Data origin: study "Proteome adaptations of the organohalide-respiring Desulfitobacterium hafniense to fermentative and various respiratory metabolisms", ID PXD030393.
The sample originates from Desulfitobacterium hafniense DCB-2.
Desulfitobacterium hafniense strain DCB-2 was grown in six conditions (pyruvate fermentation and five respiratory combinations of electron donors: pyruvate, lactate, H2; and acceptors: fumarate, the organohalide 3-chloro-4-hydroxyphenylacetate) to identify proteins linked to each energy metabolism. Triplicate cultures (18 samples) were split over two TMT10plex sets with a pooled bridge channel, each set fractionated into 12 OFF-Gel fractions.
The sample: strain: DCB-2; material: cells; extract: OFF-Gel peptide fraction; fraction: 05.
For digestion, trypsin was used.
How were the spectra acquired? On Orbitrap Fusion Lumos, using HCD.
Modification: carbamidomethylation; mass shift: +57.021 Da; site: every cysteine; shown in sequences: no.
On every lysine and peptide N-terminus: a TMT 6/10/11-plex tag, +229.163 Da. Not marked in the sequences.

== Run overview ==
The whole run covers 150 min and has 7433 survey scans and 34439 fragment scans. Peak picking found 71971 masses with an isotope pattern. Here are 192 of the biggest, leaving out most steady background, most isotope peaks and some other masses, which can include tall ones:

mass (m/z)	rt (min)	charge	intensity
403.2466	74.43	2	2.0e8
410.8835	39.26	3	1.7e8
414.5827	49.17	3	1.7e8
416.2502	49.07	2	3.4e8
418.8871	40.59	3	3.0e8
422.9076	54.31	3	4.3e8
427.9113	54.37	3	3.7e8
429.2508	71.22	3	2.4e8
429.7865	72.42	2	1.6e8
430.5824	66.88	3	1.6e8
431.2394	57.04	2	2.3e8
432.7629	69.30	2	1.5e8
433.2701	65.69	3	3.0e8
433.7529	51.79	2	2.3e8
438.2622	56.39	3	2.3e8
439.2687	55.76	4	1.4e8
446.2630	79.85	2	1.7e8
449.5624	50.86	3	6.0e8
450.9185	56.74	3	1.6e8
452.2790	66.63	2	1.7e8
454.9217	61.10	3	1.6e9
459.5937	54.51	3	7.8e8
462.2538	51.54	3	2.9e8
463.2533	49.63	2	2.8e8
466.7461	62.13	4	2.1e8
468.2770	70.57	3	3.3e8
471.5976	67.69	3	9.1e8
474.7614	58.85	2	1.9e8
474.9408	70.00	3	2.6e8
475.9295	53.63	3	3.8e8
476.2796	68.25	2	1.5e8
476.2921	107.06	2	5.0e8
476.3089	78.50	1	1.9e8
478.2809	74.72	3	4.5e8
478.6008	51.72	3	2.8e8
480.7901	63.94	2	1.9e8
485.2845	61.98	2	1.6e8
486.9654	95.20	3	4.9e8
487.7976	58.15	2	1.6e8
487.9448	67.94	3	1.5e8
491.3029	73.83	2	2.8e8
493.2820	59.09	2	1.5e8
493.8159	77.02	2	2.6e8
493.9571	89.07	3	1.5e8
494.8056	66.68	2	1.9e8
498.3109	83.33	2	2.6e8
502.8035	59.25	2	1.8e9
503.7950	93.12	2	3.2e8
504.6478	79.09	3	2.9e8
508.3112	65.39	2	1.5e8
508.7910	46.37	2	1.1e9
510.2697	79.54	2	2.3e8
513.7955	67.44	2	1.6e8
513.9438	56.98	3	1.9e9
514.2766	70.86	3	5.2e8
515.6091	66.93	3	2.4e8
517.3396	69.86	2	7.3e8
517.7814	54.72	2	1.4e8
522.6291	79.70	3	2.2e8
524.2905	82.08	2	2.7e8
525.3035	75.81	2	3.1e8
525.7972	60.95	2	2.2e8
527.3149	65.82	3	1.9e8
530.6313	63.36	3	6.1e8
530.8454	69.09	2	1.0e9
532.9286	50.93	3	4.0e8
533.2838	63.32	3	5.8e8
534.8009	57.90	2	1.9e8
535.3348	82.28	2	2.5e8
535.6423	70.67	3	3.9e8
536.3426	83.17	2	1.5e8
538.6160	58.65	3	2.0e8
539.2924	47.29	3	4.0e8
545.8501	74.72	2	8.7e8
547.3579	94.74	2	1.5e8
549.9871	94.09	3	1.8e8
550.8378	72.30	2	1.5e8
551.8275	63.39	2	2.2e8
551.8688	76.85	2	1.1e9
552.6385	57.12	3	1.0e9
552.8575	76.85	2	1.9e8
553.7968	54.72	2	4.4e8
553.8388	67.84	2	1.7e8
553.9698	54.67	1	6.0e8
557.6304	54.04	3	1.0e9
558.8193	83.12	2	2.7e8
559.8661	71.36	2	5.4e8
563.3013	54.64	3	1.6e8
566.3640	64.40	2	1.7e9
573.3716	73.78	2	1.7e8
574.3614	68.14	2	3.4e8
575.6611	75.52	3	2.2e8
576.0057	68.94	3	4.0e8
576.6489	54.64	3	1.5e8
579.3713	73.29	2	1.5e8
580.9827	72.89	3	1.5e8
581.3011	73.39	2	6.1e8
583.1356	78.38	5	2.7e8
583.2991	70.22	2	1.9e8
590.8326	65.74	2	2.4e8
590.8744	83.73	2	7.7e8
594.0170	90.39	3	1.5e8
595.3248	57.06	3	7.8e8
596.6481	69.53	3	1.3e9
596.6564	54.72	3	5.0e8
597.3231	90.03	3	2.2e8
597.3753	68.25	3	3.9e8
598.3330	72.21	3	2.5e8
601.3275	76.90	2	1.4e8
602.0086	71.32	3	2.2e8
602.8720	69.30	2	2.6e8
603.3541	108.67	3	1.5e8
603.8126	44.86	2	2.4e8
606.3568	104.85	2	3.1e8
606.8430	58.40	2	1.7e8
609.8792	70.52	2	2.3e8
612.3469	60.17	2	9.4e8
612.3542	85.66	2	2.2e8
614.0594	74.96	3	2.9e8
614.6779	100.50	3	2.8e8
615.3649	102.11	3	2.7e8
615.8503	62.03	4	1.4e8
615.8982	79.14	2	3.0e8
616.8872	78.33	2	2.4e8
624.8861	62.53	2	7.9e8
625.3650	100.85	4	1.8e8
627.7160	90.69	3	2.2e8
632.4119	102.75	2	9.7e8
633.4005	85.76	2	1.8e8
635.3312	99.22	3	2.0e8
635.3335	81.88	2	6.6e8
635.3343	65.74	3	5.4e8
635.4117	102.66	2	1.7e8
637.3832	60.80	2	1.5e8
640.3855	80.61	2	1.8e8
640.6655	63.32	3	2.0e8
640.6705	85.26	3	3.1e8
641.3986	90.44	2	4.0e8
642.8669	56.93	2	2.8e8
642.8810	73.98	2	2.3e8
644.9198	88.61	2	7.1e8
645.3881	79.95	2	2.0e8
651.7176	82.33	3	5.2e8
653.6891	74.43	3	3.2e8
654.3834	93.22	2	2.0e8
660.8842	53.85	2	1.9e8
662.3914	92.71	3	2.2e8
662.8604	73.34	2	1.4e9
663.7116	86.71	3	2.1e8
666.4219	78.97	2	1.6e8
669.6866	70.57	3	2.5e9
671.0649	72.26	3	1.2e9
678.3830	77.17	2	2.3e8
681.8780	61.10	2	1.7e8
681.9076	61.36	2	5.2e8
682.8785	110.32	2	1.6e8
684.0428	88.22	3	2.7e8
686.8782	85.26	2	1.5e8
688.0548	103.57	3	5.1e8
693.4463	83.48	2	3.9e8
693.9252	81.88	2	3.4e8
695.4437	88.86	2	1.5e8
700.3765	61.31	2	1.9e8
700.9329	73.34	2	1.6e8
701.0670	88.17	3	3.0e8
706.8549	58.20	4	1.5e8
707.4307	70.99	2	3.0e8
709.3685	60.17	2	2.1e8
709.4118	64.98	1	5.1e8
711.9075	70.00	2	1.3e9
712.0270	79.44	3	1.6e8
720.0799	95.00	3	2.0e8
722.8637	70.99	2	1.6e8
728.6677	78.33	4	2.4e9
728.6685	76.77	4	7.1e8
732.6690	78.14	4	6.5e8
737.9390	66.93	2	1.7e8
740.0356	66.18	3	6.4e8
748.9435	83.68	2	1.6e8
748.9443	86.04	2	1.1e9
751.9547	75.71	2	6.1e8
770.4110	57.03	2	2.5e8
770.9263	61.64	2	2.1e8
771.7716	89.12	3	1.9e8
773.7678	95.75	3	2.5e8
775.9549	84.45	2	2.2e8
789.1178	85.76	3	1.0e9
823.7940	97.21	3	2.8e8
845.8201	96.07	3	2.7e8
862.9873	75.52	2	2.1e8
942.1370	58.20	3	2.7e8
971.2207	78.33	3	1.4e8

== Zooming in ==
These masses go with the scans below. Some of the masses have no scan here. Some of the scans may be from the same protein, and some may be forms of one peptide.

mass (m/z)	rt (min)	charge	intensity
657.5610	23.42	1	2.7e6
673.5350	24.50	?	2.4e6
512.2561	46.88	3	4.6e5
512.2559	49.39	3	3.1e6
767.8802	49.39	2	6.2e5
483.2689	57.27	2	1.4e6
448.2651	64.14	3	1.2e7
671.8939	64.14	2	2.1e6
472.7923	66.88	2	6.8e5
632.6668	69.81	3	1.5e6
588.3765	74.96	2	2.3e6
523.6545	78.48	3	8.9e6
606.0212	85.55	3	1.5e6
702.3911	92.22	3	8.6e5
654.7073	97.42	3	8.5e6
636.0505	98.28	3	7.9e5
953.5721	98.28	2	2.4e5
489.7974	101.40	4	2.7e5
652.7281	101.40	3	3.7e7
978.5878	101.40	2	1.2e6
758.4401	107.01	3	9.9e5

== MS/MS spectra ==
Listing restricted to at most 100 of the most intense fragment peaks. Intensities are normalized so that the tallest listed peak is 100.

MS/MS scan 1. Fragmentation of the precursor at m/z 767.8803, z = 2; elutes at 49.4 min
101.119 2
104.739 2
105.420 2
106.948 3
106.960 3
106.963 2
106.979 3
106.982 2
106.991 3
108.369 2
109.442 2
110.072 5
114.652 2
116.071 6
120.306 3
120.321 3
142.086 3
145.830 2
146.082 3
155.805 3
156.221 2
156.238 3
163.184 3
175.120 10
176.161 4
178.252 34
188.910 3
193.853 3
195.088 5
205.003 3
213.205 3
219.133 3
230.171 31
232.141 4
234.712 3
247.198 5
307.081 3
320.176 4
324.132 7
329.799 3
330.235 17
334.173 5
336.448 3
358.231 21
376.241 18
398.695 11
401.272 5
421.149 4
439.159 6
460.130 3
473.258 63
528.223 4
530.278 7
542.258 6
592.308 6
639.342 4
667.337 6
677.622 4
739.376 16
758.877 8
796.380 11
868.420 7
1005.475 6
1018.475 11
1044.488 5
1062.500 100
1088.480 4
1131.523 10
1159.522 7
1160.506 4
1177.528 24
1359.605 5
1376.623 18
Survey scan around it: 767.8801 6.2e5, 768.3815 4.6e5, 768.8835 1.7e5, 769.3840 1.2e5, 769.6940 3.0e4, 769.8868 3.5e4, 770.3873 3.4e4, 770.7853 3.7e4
Putative IDs:
1. QN[+0.9840]GHEFGTTTGR (confidence 99%)
Fragment matches: 110.072 = imm. H, 175.120 = y1, 195.088 = internal GH, 230.171 = tag ion, 232.141 = y2, 324.132 = internal GHE, 330.235 = a1, 358.231 = b1, 439.159 = internal N[+0.9840]GHE, 473.258 = b2, 530.278 = b3, 542.258 = b8-H2O++, 592.308 = y6, 639.342 = a4, 667.337 = b4, 739.376 = y7, 758.877 = precursor-H2O++, 796.380 = b5, 868.420 = y8, 1005.475 = y9, 1044.488 = y10-H2O, 1062.500 = y10, 1159.522 = y11-H2O, 1160.506 = y11-NH3, 1177.528 = y11

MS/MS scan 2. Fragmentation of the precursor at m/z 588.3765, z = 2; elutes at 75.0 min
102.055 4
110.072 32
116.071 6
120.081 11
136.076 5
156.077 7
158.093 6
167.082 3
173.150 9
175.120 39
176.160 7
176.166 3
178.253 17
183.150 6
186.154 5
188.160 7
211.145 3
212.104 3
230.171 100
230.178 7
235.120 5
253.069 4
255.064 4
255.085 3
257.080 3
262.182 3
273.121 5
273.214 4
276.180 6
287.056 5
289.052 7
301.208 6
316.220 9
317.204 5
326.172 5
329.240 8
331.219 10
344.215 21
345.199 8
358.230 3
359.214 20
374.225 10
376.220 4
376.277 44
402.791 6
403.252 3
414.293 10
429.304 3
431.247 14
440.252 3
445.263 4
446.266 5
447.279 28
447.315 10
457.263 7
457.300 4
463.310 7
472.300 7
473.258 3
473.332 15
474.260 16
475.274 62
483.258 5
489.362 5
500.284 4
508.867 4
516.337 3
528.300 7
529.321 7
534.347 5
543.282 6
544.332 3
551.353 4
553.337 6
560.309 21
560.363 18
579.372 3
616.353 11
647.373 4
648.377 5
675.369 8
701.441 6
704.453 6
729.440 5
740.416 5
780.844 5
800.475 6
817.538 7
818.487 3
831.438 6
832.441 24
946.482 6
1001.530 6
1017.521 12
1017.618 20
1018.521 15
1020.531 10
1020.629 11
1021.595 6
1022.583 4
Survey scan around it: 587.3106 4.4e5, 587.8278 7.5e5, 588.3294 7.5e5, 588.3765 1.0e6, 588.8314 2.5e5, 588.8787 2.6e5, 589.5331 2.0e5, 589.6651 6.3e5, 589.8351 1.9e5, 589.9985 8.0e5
Putative IDs:
1. ELGSIAK (confidence 99%)
Fragment matches: 102.055 = imm. E, 230.171 = tag ion, 331.219 = a1, 344.215 = y5-NH3++, 359.214 = b1, 376.277 = y1, 429.304 = y2-H2O, 447.315 = y2, 472.300 = b2, 529.321 = b3, 579.372 = precursor-H2O++, 616.353 = b4, 701.441 = a5, 704.453 = y5, 729.440 = b5, 800.475 = b6, 817.538 = y6

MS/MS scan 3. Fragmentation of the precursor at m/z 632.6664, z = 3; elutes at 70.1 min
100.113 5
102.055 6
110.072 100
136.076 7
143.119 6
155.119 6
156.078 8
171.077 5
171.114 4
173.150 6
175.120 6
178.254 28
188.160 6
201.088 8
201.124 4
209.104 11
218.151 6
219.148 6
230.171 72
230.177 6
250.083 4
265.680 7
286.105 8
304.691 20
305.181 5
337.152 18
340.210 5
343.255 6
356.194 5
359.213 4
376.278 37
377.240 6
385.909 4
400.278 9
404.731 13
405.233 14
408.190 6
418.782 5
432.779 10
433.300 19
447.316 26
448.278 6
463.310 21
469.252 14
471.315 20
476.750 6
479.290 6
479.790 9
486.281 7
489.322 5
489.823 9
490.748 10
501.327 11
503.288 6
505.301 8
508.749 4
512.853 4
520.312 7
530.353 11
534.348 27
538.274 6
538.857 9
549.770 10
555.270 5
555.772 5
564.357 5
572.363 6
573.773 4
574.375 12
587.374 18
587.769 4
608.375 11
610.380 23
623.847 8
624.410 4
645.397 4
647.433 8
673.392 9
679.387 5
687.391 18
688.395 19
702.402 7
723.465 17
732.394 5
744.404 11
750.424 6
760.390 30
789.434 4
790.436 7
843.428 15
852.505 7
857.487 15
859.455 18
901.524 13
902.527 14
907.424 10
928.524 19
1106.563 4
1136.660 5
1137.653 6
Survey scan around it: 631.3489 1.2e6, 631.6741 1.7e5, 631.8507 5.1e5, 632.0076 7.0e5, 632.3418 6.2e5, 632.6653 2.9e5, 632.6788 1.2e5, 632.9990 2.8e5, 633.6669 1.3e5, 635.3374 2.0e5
Putative IDs:
1. ICQEM[+15.9949]HELYAK (confidence 99%)
Fragment matches: 102.055 = imm. E, 110.072 = imm. H, 136.076 = imm. Y, 230.171 = tag ion, 343.255 = b1, 376.278 = y1, 447.316 = y2, 486.281 = y6-H2O++, 503.288 = b2, 610.380 = y3, 723.465 = y4, 732.394 = a4, 760.390 = b4, 843.428 = b5-CH4SO, 852.505 = y5, 907.424 = b5

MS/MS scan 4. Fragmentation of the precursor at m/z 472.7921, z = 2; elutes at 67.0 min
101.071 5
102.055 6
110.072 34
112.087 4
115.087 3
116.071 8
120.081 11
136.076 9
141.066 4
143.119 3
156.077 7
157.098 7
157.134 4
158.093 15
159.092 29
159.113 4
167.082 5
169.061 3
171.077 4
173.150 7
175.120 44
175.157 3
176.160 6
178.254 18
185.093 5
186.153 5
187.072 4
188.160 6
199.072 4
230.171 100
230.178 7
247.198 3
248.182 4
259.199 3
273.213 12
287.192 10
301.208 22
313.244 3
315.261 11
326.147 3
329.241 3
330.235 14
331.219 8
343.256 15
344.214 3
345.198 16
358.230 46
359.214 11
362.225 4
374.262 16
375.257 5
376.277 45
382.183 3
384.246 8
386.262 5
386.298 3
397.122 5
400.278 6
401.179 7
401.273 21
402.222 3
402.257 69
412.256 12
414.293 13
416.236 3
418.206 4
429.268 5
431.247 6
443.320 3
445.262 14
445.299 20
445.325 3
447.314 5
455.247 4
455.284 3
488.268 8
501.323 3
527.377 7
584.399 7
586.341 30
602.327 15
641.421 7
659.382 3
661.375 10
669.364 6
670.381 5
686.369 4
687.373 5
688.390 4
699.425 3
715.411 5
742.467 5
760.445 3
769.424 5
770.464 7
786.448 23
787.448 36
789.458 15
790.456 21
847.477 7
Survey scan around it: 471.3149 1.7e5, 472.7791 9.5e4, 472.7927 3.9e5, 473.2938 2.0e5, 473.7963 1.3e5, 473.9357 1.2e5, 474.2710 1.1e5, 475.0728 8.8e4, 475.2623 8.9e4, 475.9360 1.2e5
Putative IDs:
1. IALGGER (confidence 90%)
Fragment matches: 102.055 = imm. E, 112.087 = imm. R-NH3, 158.093 = y1-NH3, 175.120 = y1, 230.171 = tag ion, 315.261 = a1, 343.256 = b1, 386.298 = a2, 401.179 = y4-NH3, 414.293 = b2, 418.206 = y4, 527.377 = b3, 584.399 = b4, 602.327 = y6, 641.421 = b5, 742.467 = a6, 770.464 = b6

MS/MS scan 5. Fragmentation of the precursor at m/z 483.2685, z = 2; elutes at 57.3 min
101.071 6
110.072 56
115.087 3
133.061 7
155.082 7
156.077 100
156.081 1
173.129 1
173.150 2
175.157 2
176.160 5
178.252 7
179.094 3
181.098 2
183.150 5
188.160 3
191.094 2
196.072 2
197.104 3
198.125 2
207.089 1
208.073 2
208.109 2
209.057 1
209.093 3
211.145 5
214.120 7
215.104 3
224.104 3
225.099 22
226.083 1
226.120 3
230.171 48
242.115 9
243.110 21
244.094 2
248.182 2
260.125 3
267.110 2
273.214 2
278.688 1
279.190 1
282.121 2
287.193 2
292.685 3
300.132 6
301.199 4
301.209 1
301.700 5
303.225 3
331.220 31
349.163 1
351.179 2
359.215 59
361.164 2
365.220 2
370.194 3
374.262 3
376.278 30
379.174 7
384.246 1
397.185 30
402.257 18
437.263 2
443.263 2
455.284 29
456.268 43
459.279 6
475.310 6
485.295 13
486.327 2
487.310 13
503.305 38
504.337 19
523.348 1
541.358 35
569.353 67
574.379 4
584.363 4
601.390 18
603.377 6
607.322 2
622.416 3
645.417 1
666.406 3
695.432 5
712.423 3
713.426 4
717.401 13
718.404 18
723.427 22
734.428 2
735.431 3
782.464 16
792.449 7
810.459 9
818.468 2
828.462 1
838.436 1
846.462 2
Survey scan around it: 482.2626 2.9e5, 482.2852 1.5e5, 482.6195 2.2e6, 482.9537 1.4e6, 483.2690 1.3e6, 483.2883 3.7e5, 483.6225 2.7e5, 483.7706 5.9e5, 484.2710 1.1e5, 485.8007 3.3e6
Putative IDs:
1. EPLPGSH (confidence 98%)
Fragment matches: 110.072 = imm. H, 155.082 = internal PG, 156.077 = y1, 183.150 = internal PL-CO, 211.145 = internal PL, 224.104 = internal PGS-H2O, 225.099 = y2-H2O, 230.171 = tag ion, 242.115 = internal PGS, 243.110 = y2, 282.121 = y3-H2O, 300.132 = y3, 331.220 = a1, 359.215 = b1, 365.220 = internal PLPG, 379.174 = y4-H2O, 397.185 = y4, 456.268 = b2, 541.358 = a3, 569.353 = b3, 607.322 = y6, 666.406 = b4, 695.432 = a5, 723.427 = b5, 782.464 = a6, 792.449 = b6-H2O, 810.459 = b6

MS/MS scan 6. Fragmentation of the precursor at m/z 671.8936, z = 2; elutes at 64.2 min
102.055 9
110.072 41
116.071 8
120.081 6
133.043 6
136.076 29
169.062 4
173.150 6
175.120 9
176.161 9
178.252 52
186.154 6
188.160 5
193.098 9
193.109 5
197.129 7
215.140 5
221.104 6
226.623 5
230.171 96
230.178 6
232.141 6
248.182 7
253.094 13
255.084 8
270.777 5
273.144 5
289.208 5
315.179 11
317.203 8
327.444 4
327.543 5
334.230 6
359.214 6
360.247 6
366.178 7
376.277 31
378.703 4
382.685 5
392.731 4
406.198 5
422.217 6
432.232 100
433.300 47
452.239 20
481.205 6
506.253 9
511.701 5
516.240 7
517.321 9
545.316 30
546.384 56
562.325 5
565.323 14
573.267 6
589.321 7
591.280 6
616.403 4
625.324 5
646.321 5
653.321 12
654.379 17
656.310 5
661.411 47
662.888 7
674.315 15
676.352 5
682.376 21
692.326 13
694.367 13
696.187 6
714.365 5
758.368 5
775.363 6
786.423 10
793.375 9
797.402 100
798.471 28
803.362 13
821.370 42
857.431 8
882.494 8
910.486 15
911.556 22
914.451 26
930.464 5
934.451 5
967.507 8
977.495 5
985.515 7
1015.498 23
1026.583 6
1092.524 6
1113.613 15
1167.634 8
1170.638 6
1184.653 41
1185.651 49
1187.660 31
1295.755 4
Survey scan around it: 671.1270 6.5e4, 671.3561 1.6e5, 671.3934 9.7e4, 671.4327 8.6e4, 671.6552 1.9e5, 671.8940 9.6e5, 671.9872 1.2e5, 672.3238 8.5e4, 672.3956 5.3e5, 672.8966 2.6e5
Putative IDs:
1. SDLHDIGK (confidence 99%)
Fragment matches: 110.072 = imm. H, 230.171 = tag ion, 289.208 = a1, 317.203 = b1, 366.178 = internal DLH, 376.277 = y1, 432.232 = b2, 433.300 = y2, 481.205 = internal DLHD, 517.321 = a3, 545.316 = b3, 546.384 = y3, 654.379 = a4, 661.411 = y4, 662.888 = precursor-H2O++, 682.376 = b4, 797.402 = b5, 798.471 = y5, 882.494 = a6, 910.486 = b6, 911.556 = y6, 967.507 = b7, 1026.583 = y7

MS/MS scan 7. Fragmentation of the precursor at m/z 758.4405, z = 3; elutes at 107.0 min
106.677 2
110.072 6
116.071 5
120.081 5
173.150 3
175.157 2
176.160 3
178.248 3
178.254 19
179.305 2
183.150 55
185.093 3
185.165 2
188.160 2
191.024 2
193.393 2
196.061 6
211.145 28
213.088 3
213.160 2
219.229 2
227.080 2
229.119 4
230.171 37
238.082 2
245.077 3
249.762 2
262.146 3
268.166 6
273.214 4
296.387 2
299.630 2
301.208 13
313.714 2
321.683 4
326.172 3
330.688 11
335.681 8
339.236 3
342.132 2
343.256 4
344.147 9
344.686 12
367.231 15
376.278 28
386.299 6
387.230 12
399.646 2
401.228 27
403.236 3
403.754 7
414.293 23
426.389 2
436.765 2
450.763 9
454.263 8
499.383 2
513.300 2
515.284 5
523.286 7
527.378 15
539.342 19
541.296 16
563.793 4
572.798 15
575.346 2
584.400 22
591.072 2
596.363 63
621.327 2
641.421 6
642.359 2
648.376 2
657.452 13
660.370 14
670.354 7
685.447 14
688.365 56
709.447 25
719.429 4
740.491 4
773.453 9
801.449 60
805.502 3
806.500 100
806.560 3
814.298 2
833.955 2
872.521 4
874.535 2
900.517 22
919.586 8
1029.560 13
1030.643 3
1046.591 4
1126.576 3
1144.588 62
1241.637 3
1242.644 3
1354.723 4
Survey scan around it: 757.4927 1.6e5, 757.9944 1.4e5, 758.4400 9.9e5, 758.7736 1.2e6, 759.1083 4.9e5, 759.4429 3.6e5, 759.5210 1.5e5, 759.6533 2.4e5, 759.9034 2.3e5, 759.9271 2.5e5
Putative IDs:
1. HSSFLVEDPIIPLGYK (confidence 99%)
Fragment matches: 110.072 = imm. H, 120.081 = imm. F, 183.150 = internal PI-CO, 185.093 = internal DP-CO, 185.165 = internal LV-CO, 211.145 = internal PI, 213.088 = internal DP, 213.160 = internal LV, 229.119 = internal VE, 230.171 = tag ion, 245.077 = internal ED, 262.146 = b3-H2O++, 268.166 = internal PLG, 326.172 = internal DPI, 335.681 = b4-H2O++, 339.236 = a1, 342.132 = internal EDP, 344.147 = internal VED, 344.686 = b4++, 367.231 = b1, 376.278 = y1, 401.228 = b5++, 403.754 = y5++, 450.763 = b6++, 454.263 = b2, 513.300 = a3, 515.284 = b7++, 523.286 = b3-H2O, 539.342 = y2, 541.296 = b3, 563.793 = b8-H2O++, 572.798 = b8++, 596.363 = y3, 621.327 = b9++, 660.370 = a4, 670.354 = b4-H2O, 688.365 = b4, 709.447 = y4, 773.453 = a5, 801.449 = b5, 806.500 = y5, 872.521 = a6, 900.517 = b6, 919.586 = y6, 1029.560 = b7, 1126.576 = b8-H2O, 1144.588 = b8, 1241.637 = b9, 1242.644 = b9 M+1, 1354.723 = b10

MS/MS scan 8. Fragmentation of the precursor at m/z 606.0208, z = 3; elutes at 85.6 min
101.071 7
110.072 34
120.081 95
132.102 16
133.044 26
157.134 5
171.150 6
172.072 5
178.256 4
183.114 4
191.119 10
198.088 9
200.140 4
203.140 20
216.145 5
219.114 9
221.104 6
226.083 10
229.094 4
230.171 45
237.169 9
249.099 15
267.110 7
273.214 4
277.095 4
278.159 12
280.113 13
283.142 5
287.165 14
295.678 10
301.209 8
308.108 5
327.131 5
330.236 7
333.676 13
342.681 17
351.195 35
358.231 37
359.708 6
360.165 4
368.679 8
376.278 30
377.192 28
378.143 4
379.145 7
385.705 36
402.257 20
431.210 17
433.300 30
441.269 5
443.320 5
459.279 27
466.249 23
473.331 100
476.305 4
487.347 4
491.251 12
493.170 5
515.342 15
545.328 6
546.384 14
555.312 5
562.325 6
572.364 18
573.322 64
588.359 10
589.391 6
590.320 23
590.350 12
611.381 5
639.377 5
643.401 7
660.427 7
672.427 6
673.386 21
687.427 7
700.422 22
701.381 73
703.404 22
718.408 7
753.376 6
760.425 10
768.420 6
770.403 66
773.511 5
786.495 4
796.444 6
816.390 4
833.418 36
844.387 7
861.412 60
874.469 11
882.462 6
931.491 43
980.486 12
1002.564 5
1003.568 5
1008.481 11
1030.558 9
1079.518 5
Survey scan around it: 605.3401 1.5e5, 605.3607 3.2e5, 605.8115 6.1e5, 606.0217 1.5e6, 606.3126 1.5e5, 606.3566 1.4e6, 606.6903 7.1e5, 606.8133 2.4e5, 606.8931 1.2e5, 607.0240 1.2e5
Putative IDs:
1. TCVIGNGVVVDPK (confidence 99%)
Fragment matches: 133.044 = imm. C(cam), 230.171 = tag ion, 237.169 = y2++, 376.278 = y1, 473.331 = y2, 491.251 = b2, 562.325 = a3, 588.359 = y3, 590.320 = b3, 687.427 = y4, 703.404 = b4, 760.425 = b5, 786.495 = y5, 874.469 = b6, 931.491 = b7, 1002.564 = a8, 1003.568 = a8 M+1, 1030.558 = b8

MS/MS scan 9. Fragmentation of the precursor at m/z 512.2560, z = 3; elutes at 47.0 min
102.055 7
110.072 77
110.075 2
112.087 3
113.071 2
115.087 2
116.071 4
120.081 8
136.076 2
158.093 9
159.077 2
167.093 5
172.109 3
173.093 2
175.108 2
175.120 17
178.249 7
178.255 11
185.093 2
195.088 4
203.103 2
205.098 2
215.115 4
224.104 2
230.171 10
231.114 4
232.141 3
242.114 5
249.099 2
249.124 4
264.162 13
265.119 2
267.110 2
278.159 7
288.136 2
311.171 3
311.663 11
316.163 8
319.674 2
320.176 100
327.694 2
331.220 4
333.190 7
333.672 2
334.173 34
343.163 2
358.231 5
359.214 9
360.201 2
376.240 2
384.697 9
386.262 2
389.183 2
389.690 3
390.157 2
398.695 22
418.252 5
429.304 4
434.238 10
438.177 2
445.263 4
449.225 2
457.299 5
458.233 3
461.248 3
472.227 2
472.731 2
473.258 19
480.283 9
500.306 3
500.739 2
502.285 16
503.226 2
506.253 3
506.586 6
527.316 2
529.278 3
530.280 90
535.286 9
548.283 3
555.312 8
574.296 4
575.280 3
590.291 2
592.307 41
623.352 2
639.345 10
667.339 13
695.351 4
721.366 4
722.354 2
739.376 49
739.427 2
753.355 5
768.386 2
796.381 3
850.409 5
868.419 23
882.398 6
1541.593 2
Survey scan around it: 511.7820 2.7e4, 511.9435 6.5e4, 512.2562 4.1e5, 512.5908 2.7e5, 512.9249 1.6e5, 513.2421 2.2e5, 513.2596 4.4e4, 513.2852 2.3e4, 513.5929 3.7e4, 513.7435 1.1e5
Same neutral mass as scan 1, in a different charge state, but 2 min earlier. Shared peaks include scan 1's b3, b4, b5, y1, y2, y6, y7 and y8.
Putative IDs:
1. QN[+0.9840]GHEFGTTTGR (confidence 75%)
2. Q[+0.9840]NGHEFGTTTGR (confidence 25%)
Too few site-determining ions to place the modification firmly.
Fragment matches under the best match: 102.055 = imm. E, 110.072 = imm. H, 112.087 = imm. R-NH3, 120.081 = imm. F, 158.093 = y1-NH3, 159.077 = internal GT, 167.093 = internal GH-CO, 175.108 = internal TT-CO, 175.120 = y1, 185.093 = internal TT-H2O, 195.088 = internal GH, 203.103 = internal TT, 205.098 = internal FG, 215.115 = y2-NH3, 230.171 = tag ion, 232.141 = y2, 249.099 = internal HE-H2O, 267.110 = internal HE, 316.163 = y3-NH3, 333.190 = y3, 334.173 = b4++, 358.231 = b1, 389.690 = b5-H2O++, 398.695 = b5++, 434.238 = y4, 445.263 = a2, 472.227 = b6++, 473.258 = b2, 500.739 = b7++, 502.285 = a3, 506.253 = precursor-H2O+++, 530.280 = b3, 535.286 = y5, 574.296 = y6-H2O, 575.280 = y6-NH3, 592.307 = y6, 639.345 = a4, 667.339 = b4, 721.366 = y7-H2O, 722.354 = y7-NH3, 739.376 = y7, 768.386 = a5, 796.381 = b5, 850.409 = y8-H2O, 868.419 = y8

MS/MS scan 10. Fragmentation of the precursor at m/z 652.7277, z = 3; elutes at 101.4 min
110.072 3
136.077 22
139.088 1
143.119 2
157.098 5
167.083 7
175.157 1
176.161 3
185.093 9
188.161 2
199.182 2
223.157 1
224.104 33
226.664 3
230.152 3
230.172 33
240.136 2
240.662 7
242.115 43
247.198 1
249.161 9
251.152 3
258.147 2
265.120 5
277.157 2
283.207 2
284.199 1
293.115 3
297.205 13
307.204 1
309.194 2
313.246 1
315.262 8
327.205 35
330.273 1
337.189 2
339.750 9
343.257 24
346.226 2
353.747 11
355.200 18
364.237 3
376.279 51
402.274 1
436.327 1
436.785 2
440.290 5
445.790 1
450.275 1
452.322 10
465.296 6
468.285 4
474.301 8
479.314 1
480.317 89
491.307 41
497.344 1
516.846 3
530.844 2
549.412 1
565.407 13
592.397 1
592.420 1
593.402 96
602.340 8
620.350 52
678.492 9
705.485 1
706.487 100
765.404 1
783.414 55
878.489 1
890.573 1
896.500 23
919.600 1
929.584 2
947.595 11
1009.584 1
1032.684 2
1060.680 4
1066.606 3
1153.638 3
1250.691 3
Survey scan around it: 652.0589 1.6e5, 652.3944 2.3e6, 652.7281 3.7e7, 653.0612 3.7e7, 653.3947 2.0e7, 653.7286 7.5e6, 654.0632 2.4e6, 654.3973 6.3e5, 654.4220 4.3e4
Putative IDs:
1. LHLIPSGILYEDK (confidence 99%)
Fragment matches: 110.072 = imm. H, 136.077 = imm. Y, 157.098 = internal PS-CO, 167.083 = internal PS-H2O, 185.093 = internal PS, 223.157 = internal HL-CO, 224.104 = internal PSG-H2O, 230.172 = tag ion, 240.136 = internal SGI-H2O, 240.662 = b2++, 242.115 = internal PSG, 249.161 = internal LY-CO, 251.152 = internal HL, 258.147 = internal SGI, 265.120 = internal YE-CO, 277.157 = internal LY, 284.199 = internal GIL, 293.115 = internal YE, 297.205 = b3++, 315.262 = a1, 343.257 = b1, 353.747 = b4++, 355.200 = internal IPSG, 364.237 = internal HLI, 376.279 = y1, 402.274 = b5++, 436.785 = b6-H2O++, 445.790 = b6++, 452.322 = a2, 465.296 = b7-H2O++, 468.285 = internal PSGIL, 474.301 = b7++, 480.317 = b2, 491.307 = y2, 530.844 = b8++, 565.407 = a3, 593.402 = b3, 602.340 = y3-H2O, 620.350 = y3, 678.492 = a4, 706.487 = b4, 765.404 = y4-H2O, 783.414 = y4, 878.489 = y5-H2O, 890.573 = b6, 896.500 = y5, 919.600 = a7, 929.584 = b7-H2O, 947.595 = b7, 1009.584 = y6, 1032.684 = a8, 1060.680 = b8, 1066.606 = y7, 1153.638 = y8, 1250.691 = y9

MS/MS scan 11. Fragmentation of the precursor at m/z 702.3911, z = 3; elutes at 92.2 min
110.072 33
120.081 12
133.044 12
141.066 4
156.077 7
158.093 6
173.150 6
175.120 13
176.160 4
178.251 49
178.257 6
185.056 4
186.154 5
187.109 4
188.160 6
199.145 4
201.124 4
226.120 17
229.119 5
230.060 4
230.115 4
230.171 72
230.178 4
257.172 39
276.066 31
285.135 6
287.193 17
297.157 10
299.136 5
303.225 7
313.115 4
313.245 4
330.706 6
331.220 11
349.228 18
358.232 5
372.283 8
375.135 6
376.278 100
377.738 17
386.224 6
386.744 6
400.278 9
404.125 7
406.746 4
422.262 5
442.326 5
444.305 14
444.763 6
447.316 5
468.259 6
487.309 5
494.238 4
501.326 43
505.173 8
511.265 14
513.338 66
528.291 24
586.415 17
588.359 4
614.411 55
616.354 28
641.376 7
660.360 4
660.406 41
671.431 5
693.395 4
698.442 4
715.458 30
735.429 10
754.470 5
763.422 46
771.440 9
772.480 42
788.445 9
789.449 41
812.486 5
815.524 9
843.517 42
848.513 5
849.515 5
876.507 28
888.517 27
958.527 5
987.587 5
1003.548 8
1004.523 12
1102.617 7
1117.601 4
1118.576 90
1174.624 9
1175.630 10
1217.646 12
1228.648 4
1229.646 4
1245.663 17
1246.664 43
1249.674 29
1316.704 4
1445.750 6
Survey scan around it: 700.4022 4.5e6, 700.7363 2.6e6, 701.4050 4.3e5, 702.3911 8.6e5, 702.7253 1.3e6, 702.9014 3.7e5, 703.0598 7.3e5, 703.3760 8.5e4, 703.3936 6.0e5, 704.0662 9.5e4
Putative IDs:
1. TLGITGACDVVEFHK (confidence 99%)
Fragment matches: 110.072 = imm. H, 120.081 = imm. F, 133.044 = imm. C(cam), 199.145 = internal VV, 201.124 = internal VE-CO, 229.119 = internal VE, 230.115 = internal TGA, 230.171 = tag ion, 257.172 = y2++, 276.066 = internal CD, 285.135 = internal FH, 303.225 = a1, 330.706 = y3++, 331.220 = b1, 375.135 = internal CDV, 376.278 = y1, 386.224 = y4-H2O++, 404.125 = internal GACD, 444.305 = b2, 444.763 = y5++, 501.326 = b3, 513.338 = y2, 586.415 = a4, 614.411 = b4, 660.406 = y3, 715.458 = b5, 754.470 = b6-H2O, 771.440 = y4-H2O, 772.480 = b6, 789.449 = y4, 815.524 = a7, 843.517 = b7, 888.517 = y5, 987.587 = y6, 1003.548 = b8, 1102.617 = y7, 1118.576 = b9, 1217.646 = b10, 1316.704 = b11, 1445.750 = b12

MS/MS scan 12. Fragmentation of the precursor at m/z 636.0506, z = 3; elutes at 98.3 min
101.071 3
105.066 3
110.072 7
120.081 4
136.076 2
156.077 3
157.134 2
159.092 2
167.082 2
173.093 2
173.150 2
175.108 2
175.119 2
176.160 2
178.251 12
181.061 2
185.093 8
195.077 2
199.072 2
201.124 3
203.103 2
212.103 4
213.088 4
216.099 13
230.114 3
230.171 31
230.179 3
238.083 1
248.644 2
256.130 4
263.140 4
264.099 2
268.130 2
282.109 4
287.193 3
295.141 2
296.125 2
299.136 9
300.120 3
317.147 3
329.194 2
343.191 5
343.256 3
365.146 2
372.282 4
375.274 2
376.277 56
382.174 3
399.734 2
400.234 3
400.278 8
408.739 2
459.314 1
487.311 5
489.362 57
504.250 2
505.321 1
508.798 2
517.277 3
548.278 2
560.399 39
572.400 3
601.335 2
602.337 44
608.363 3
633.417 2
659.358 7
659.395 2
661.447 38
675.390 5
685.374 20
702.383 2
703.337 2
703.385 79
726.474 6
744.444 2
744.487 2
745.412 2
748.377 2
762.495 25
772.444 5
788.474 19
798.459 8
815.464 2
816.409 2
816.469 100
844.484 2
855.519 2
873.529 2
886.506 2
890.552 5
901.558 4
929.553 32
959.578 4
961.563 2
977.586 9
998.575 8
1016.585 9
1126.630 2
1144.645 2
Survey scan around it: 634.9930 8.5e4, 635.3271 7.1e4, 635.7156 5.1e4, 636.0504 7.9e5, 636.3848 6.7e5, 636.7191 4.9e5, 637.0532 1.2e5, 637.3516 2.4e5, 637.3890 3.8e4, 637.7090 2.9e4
Putative IDs:
1. GISDTLISQTTALK (confidence 99%)
Fragment matches: 101.071 = imm. Q, 173.093 = internal TA, 175.108 = internal TT-CO, 185.093 = internal TT-H2O, 201.124 = internal IS, 203.103 = internal TT, 212.103 = internal QT-H2O, 216.099 = internal SQ, 230.114 = internal QT, 230.171 = tag ion, 287.193 = b1, 299.136 = internal SQT-H2O, 317.147 = internal SQT, 372.282 = a2, 376.277 = y1, 400.278 = b2, 459.314 = a3, 487.311 = b3, 489.362 = y2, 560.399 = y3, 602.337 = b4, 661.447 = y4, 675.390 = a5, 685.374 = b5-H2O, 703.385 = b5, 744.487 = y5-H2O, 762.495 = y5, 788.474 = a6, 798.459 = b6-H2O, 816.469 = b6, 873.529 = y6-NH3, 890.552 = y6, 901.558 = a7, 929.553 = b7, 959.578 = y7-H2O, 977.586 = y7, 998.575 = b8-H2O, 1016.585 = b8, 1126.630 = b9-H2O, 1144.645 = b9

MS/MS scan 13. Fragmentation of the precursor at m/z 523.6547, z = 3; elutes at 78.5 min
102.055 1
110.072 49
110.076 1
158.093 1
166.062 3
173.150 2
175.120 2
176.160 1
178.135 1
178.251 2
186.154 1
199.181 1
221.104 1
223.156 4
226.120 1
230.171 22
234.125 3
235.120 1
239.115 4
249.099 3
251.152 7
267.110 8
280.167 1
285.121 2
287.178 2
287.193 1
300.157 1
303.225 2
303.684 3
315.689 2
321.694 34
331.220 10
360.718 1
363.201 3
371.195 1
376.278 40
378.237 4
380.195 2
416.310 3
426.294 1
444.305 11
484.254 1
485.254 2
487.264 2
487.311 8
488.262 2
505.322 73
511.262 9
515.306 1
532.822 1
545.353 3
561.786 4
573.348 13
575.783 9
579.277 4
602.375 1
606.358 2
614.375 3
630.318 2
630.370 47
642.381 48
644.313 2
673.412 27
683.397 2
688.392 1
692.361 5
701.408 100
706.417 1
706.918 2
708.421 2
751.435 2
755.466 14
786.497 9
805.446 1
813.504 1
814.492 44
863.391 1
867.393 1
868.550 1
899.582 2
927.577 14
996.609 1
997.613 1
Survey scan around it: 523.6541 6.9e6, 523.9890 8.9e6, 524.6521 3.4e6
Putative IDs:
1. TIEGAILHEK (confidence 99%)
Fragment matches: 102.055 = imm. E, 110.072 = imm. H, 223.156 = internal LH-CO, 230.171 = tag ion, 239.115 = internal HE-CO, 249.099 = internal HE-H2O, 251.152 = internal LH, 267.110 = internal HE, 300.157 = internal IEG, 303.225 = a1, 321.694 = y3++, 331.220 = b1, 371.195 = internal IEGA, 376.278 = y1, 378.237 = y4++, 380.195 = internal LHE, 416.310 = a2, 426.294 = b2-H2O, 444.305 = b2, 487.311 = y2-H2O, 505.322 = y2, 532.822 = b8++, 545.353 = a3, 573.348 = b3, 602.375 = a4, 630.370 = b4, 642.381 = y3, 673.412 = a5, 683.397 = b5-H2O, 701.408 = b5, 755.466 = y4, 786.497 = a6, 814.492 = b6, 868.550 = y5, 899.582 = a7, 927.577 = b7, 996.609 = y7, 997.613 = y7 M+1

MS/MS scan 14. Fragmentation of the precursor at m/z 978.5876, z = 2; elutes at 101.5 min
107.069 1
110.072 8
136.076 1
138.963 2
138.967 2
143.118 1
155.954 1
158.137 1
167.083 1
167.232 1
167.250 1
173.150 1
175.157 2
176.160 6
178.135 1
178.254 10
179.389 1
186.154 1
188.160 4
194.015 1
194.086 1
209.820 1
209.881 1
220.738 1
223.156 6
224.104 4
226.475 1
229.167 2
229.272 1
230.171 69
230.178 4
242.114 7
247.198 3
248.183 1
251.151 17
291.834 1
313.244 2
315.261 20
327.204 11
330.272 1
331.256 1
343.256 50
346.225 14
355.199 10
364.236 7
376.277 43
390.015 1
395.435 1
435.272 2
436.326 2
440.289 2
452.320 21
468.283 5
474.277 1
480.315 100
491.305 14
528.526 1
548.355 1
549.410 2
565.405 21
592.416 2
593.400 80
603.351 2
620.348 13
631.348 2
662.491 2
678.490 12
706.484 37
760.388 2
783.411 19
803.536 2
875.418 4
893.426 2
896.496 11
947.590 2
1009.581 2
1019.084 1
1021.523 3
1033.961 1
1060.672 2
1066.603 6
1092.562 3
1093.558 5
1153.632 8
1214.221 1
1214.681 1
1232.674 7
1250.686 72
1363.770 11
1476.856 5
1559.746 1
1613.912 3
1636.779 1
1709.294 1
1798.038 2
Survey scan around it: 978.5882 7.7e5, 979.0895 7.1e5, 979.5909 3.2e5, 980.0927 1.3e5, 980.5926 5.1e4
The same neutral mass as scan 10, at another charge and at about the same time. The peaks in common include that scan's y2, y3, y4, y5, y6, y7, y8 and y9.
Putative IDs:
1. LHLIPSGILYEDK (confidence 99%)
Fragment matches: 110.072 = imm. H, 136.076 = imm. Y, 223.156 = internal HL-CO, 224.104 = internal PSG-H2O, 230.171 = tag ion, 242.114 = internal PSG, 251.151 = internal HL, 315.261 = a1, 343.256 = b1, 355.199 = internal IPSG, 364.236 = internal HLI, 376.277 = y1, 452.320 = a2, 468.283 = internal PSGIL, 474.277 = y2-NH3, 480.315 = b2, 491.305 = y2, 565.405 = a3, 593.400 = b3, 620.348 = y3, 631.348 = internal PSGILY, 678.490 = a4, 706.484 = b4, 783.411 = y4, 803.536 = b5, 896.496 = y5, 947.590 = b7, 1009.581 = y6, 1060.672 = b8, 1066.603 = y7, 1153.632 = y8, 1232.674 = y9-H2O, 1250.686 = y9, 1363.770 = y10, 1476.856 = y11, 1613.912 = y12

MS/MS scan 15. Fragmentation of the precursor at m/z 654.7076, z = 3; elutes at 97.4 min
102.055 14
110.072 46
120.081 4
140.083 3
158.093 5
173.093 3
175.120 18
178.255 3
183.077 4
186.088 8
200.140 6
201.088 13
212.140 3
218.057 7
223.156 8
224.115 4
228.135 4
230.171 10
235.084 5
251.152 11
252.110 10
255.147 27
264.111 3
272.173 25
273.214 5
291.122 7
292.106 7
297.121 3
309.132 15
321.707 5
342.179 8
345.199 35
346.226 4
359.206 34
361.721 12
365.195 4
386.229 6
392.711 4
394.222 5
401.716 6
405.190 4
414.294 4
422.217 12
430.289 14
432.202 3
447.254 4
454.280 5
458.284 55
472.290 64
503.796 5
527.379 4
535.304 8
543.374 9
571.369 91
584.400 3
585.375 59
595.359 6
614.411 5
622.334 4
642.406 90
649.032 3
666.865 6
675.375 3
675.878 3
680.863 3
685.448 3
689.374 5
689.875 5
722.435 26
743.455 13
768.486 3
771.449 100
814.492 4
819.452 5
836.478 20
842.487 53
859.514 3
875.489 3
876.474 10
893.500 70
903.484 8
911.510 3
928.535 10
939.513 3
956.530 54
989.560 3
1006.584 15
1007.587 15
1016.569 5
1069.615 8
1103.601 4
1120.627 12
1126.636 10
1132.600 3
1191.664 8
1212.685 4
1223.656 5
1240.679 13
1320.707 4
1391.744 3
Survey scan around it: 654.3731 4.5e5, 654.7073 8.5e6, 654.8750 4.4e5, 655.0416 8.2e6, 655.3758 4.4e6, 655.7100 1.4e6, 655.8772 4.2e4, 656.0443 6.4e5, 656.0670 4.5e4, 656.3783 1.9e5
Putative IDs:
1. DLLAEANLGNHLLSPR (confidence 99%)
Fragment matches: 102.055 = imm. E, 110.072 = imm. H, 158.093 = y1-NH3, 173.093 = internal AE-CO, 175.120 = y1, 183.077 = internal AE-H2O, 186.088 = internal AN, 201.088 = internal AE, 223.156 = internal HL-CO, 224.115 = internal NH-CO, 228.135 = y4-NH3++, 230.171 = tag ion, 251.152 = internal HL, 252.110 = internal NH, 255.147 = y2-NH3, 272.173 = y2, 309.132 = internal GNH, 342.179 = y3-NH3, 345.199 = b1, 359.206 = y3, 361.721 = y6++, 365.195 = internal NHL, 422.217 = internal LGNH, 430.289 = a2, 447.254 = y8++, 454.280 = y4-H2O, 458.284 = b2, 472.290 = y4, 503.796 = y9++, 543.374 = a3, 571.369 = b3, 585.375 = y5, 614.411 = a4, 642.406 = b4, 649.032 = precursor-NH3+++, 680.863 = b11-NH3++, 689.374 = b11++, 689.875 = b11++ M+1, 722.435 = y6, 743.455 = a5, 771.449 = b5, 814.492 = a6, 819.452 = y7-NH3, 836.478 = y7, 842.487 = b6, 875.489 = y8-H2O, 876.474 = y8-NH3, 893.500 = y8, 928.535 = a7, 956.530 = b7, 989.560 = y9-NH3, 1006.584 = y9, 1007.587 = y9 M+1, 1069.615 = b8, 1103.601 = y10-NH3, 1120.627 = y10, 1126.636 = b9, 1191.664 = y11, 1212.685 = a10, 1223.656 = b10-NH3, 1240.679 = b10, 1320.707 = y12, 1391.744 = y13

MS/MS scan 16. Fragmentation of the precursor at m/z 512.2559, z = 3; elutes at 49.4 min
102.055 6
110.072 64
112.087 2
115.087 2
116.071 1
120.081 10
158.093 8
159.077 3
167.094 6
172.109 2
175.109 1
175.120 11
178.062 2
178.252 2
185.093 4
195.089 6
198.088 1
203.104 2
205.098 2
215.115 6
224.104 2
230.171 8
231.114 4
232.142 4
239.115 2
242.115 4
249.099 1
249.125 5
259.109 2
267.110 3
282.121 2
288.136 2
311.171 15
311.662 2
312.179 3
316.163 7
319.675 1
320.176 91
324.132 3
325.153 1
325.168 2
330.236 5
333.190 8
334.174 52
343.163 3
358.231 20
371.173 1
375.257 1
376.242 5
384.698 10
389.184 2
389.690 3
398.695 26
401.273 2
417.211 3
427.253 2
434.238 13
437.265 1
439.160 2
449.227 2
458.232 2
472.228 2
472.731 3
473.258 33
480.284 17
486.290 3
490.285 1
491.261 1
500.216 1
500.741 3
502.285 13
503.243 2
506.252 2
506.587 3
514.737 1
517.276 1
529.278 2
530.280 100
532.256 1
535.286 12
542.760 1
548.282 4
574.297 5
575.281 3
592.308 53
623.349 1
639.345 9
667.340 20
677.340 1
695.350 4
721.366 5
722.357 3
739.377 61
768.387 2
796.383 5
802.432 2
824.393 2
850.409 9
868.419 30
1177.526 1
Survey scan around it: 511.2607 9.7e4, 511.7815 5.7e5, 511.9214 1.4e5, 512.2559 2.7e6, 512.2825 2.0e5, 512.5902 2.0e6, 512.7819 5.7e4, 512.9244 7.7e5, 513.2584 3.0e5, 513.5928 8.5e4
The same neutral mass as scan 1, in a different charge state and at about the same time. Recurring here: scan 1's b4, b5, y1, y2, y6, y7, y8 and y11.
Putative IDs:
1. QN[+0.9840]GHEFGTTTGR (confidence 99%)
Fragment matches: 102.055 = imm. E, 110.072 = imm. H, 112.087 = imm. R-NH3, 120.081 = imm. F, 158.093 = y1-NH3, 159.077 = internal GT, 167.094 = internal GH-CO, 175.109 = internal TT-CO, 175.120 = y1, 185.093 = internal TT-H2O, 195.089 = internal GH, 203.104 = internal TT, 205.098 = internal FG, 215.115 = y2-NH3, 230.171 = tag ion, 232.142 = y2, 239.115 = internal HE-CO, 249.099 = internal HE-H2O, 267.110 = internal HE, 316.163 = y3-NH3, 324.132 = internal GHE, 325.168 = b4-H2O++, 330.236 = a1, 333.190 = y3, 334.174 = b4++, 358.231 = b1, 389.690 = b5-H2O++, 398.695 = b5++, 417.211 = y4-NH3, 434.238 = y4, 439.160 = internal N[+0.9840]GHE, 472.228 = b6++, 472.731 = b6++ M+1, 473.258 = b2, 500.741 = b7++, 502.285 = a3, 503.243 = y9++, 506.252 = precursor-H2O+++, 506.587 = precursor-H2O+++ M+1, 517.276 = y5-H2O, 530.280 = b3, 535.286 = y5, 574.297 = y6-H2O, 575.281 = y6-NH3, 592.308 = y6, 639.345 = a4, 667.340 = b4, 721.366 = y7-H2O, 722.357 = y7-NH3, 739.377 = y7, 768.387 = a5, 796.383 = b5, 850.409 = y8-H2O, 868.419 = y8, 1177.526 = y11

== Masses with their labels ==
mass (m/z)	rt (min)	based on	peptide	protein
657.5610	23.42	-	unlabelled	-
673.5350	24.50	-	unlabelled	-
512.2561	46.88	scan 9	QN[+0.9840]GHEFGTTTGR (site uncertain)	purA
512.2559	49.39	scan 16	QN[+0.9840]GHEFGTTTGR	purA
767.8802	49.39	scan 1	QN[+0.9840]GHEFGTTTGR	purA
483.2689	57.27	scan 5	EPLPGSH	Peptidase U32 (B8G0M8)
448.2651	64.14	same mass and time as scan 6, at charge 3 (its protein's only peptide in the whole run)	SDLHDIGK	Cobalamin B12-binding domain protein (B8FPC9) (rests on one peptide)
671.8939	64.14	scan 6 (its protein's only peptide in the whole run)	SDLHDIGK	Cobalamin B12-binding domain protein (B8FPC9) (rests on one peptide)
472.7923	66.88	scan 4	IALGGER	Peptidase U32 (B8G0M8)
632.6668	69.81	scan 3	ICQEM[+15.9949]HELYAK	CRISPR-associated exonuclease Cas4 (B8FSL0)
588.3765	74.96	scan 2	ELGSIAK	Peptidase U32 (B8G0M8)
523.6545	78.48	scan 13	TIEGAILHEK	CRISPR-associated exonuclease Cas4 (B8FSL0)
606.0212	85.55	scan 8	TCVIGNGVVVDPK	purA
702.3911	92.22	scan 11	TLGITGACDVVEFHK	CRISPR-associated exonuclease Cas4 (B8FSL0)
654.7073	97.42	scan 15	DLLAEANLGNHLLSPR	Peptidase U32 (B8G0M8)
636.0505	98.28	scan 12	GISDTLISQTTALK	Capsule synthesis protein CapA domain-containing protein (B8FWZ7)
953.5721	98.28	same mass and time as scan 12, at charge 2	GISDTLISQTTALK	Capsule synthesis protein CapA domain-containing protein (B8FWZ7)
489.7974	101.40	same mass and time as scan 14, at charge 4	LHLIPSGILYEDK	purA
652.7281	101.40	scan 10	LHLIPSGILYEDK	purA
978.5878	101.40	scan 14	LHLIPSGILYEDK	purA
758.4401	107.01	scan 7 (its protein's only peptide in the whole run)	HSSFLVEDPIIPLGYK	acetyl-CoA C-acetyltransferase (B8FV22) (rests on one peptide)

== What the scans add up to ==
- Scans 1, 8, 9, 10, 14 and 16: 3 peptides of Adenylosuccinate synthetase (purA, B8G0I5). These scans cover residues 52-77 and 291-302 of its 427 residues.
- Scans 2, 4, 5 and 15: 4 peptides of Peptidase U32 (Dhaf_0229, B8G0M8). These scans cover residues 217-232, 559-565, 597-603 and 798-804 of its 872 residues.
- Scans 3, 11 and 13: 3 peptides of CRISPR-associated exonuclease Cas4 (Dhaf_2187, B8FSL0). These scans cover residues 39-48, 73-87 and 167-177 of its 223 residues.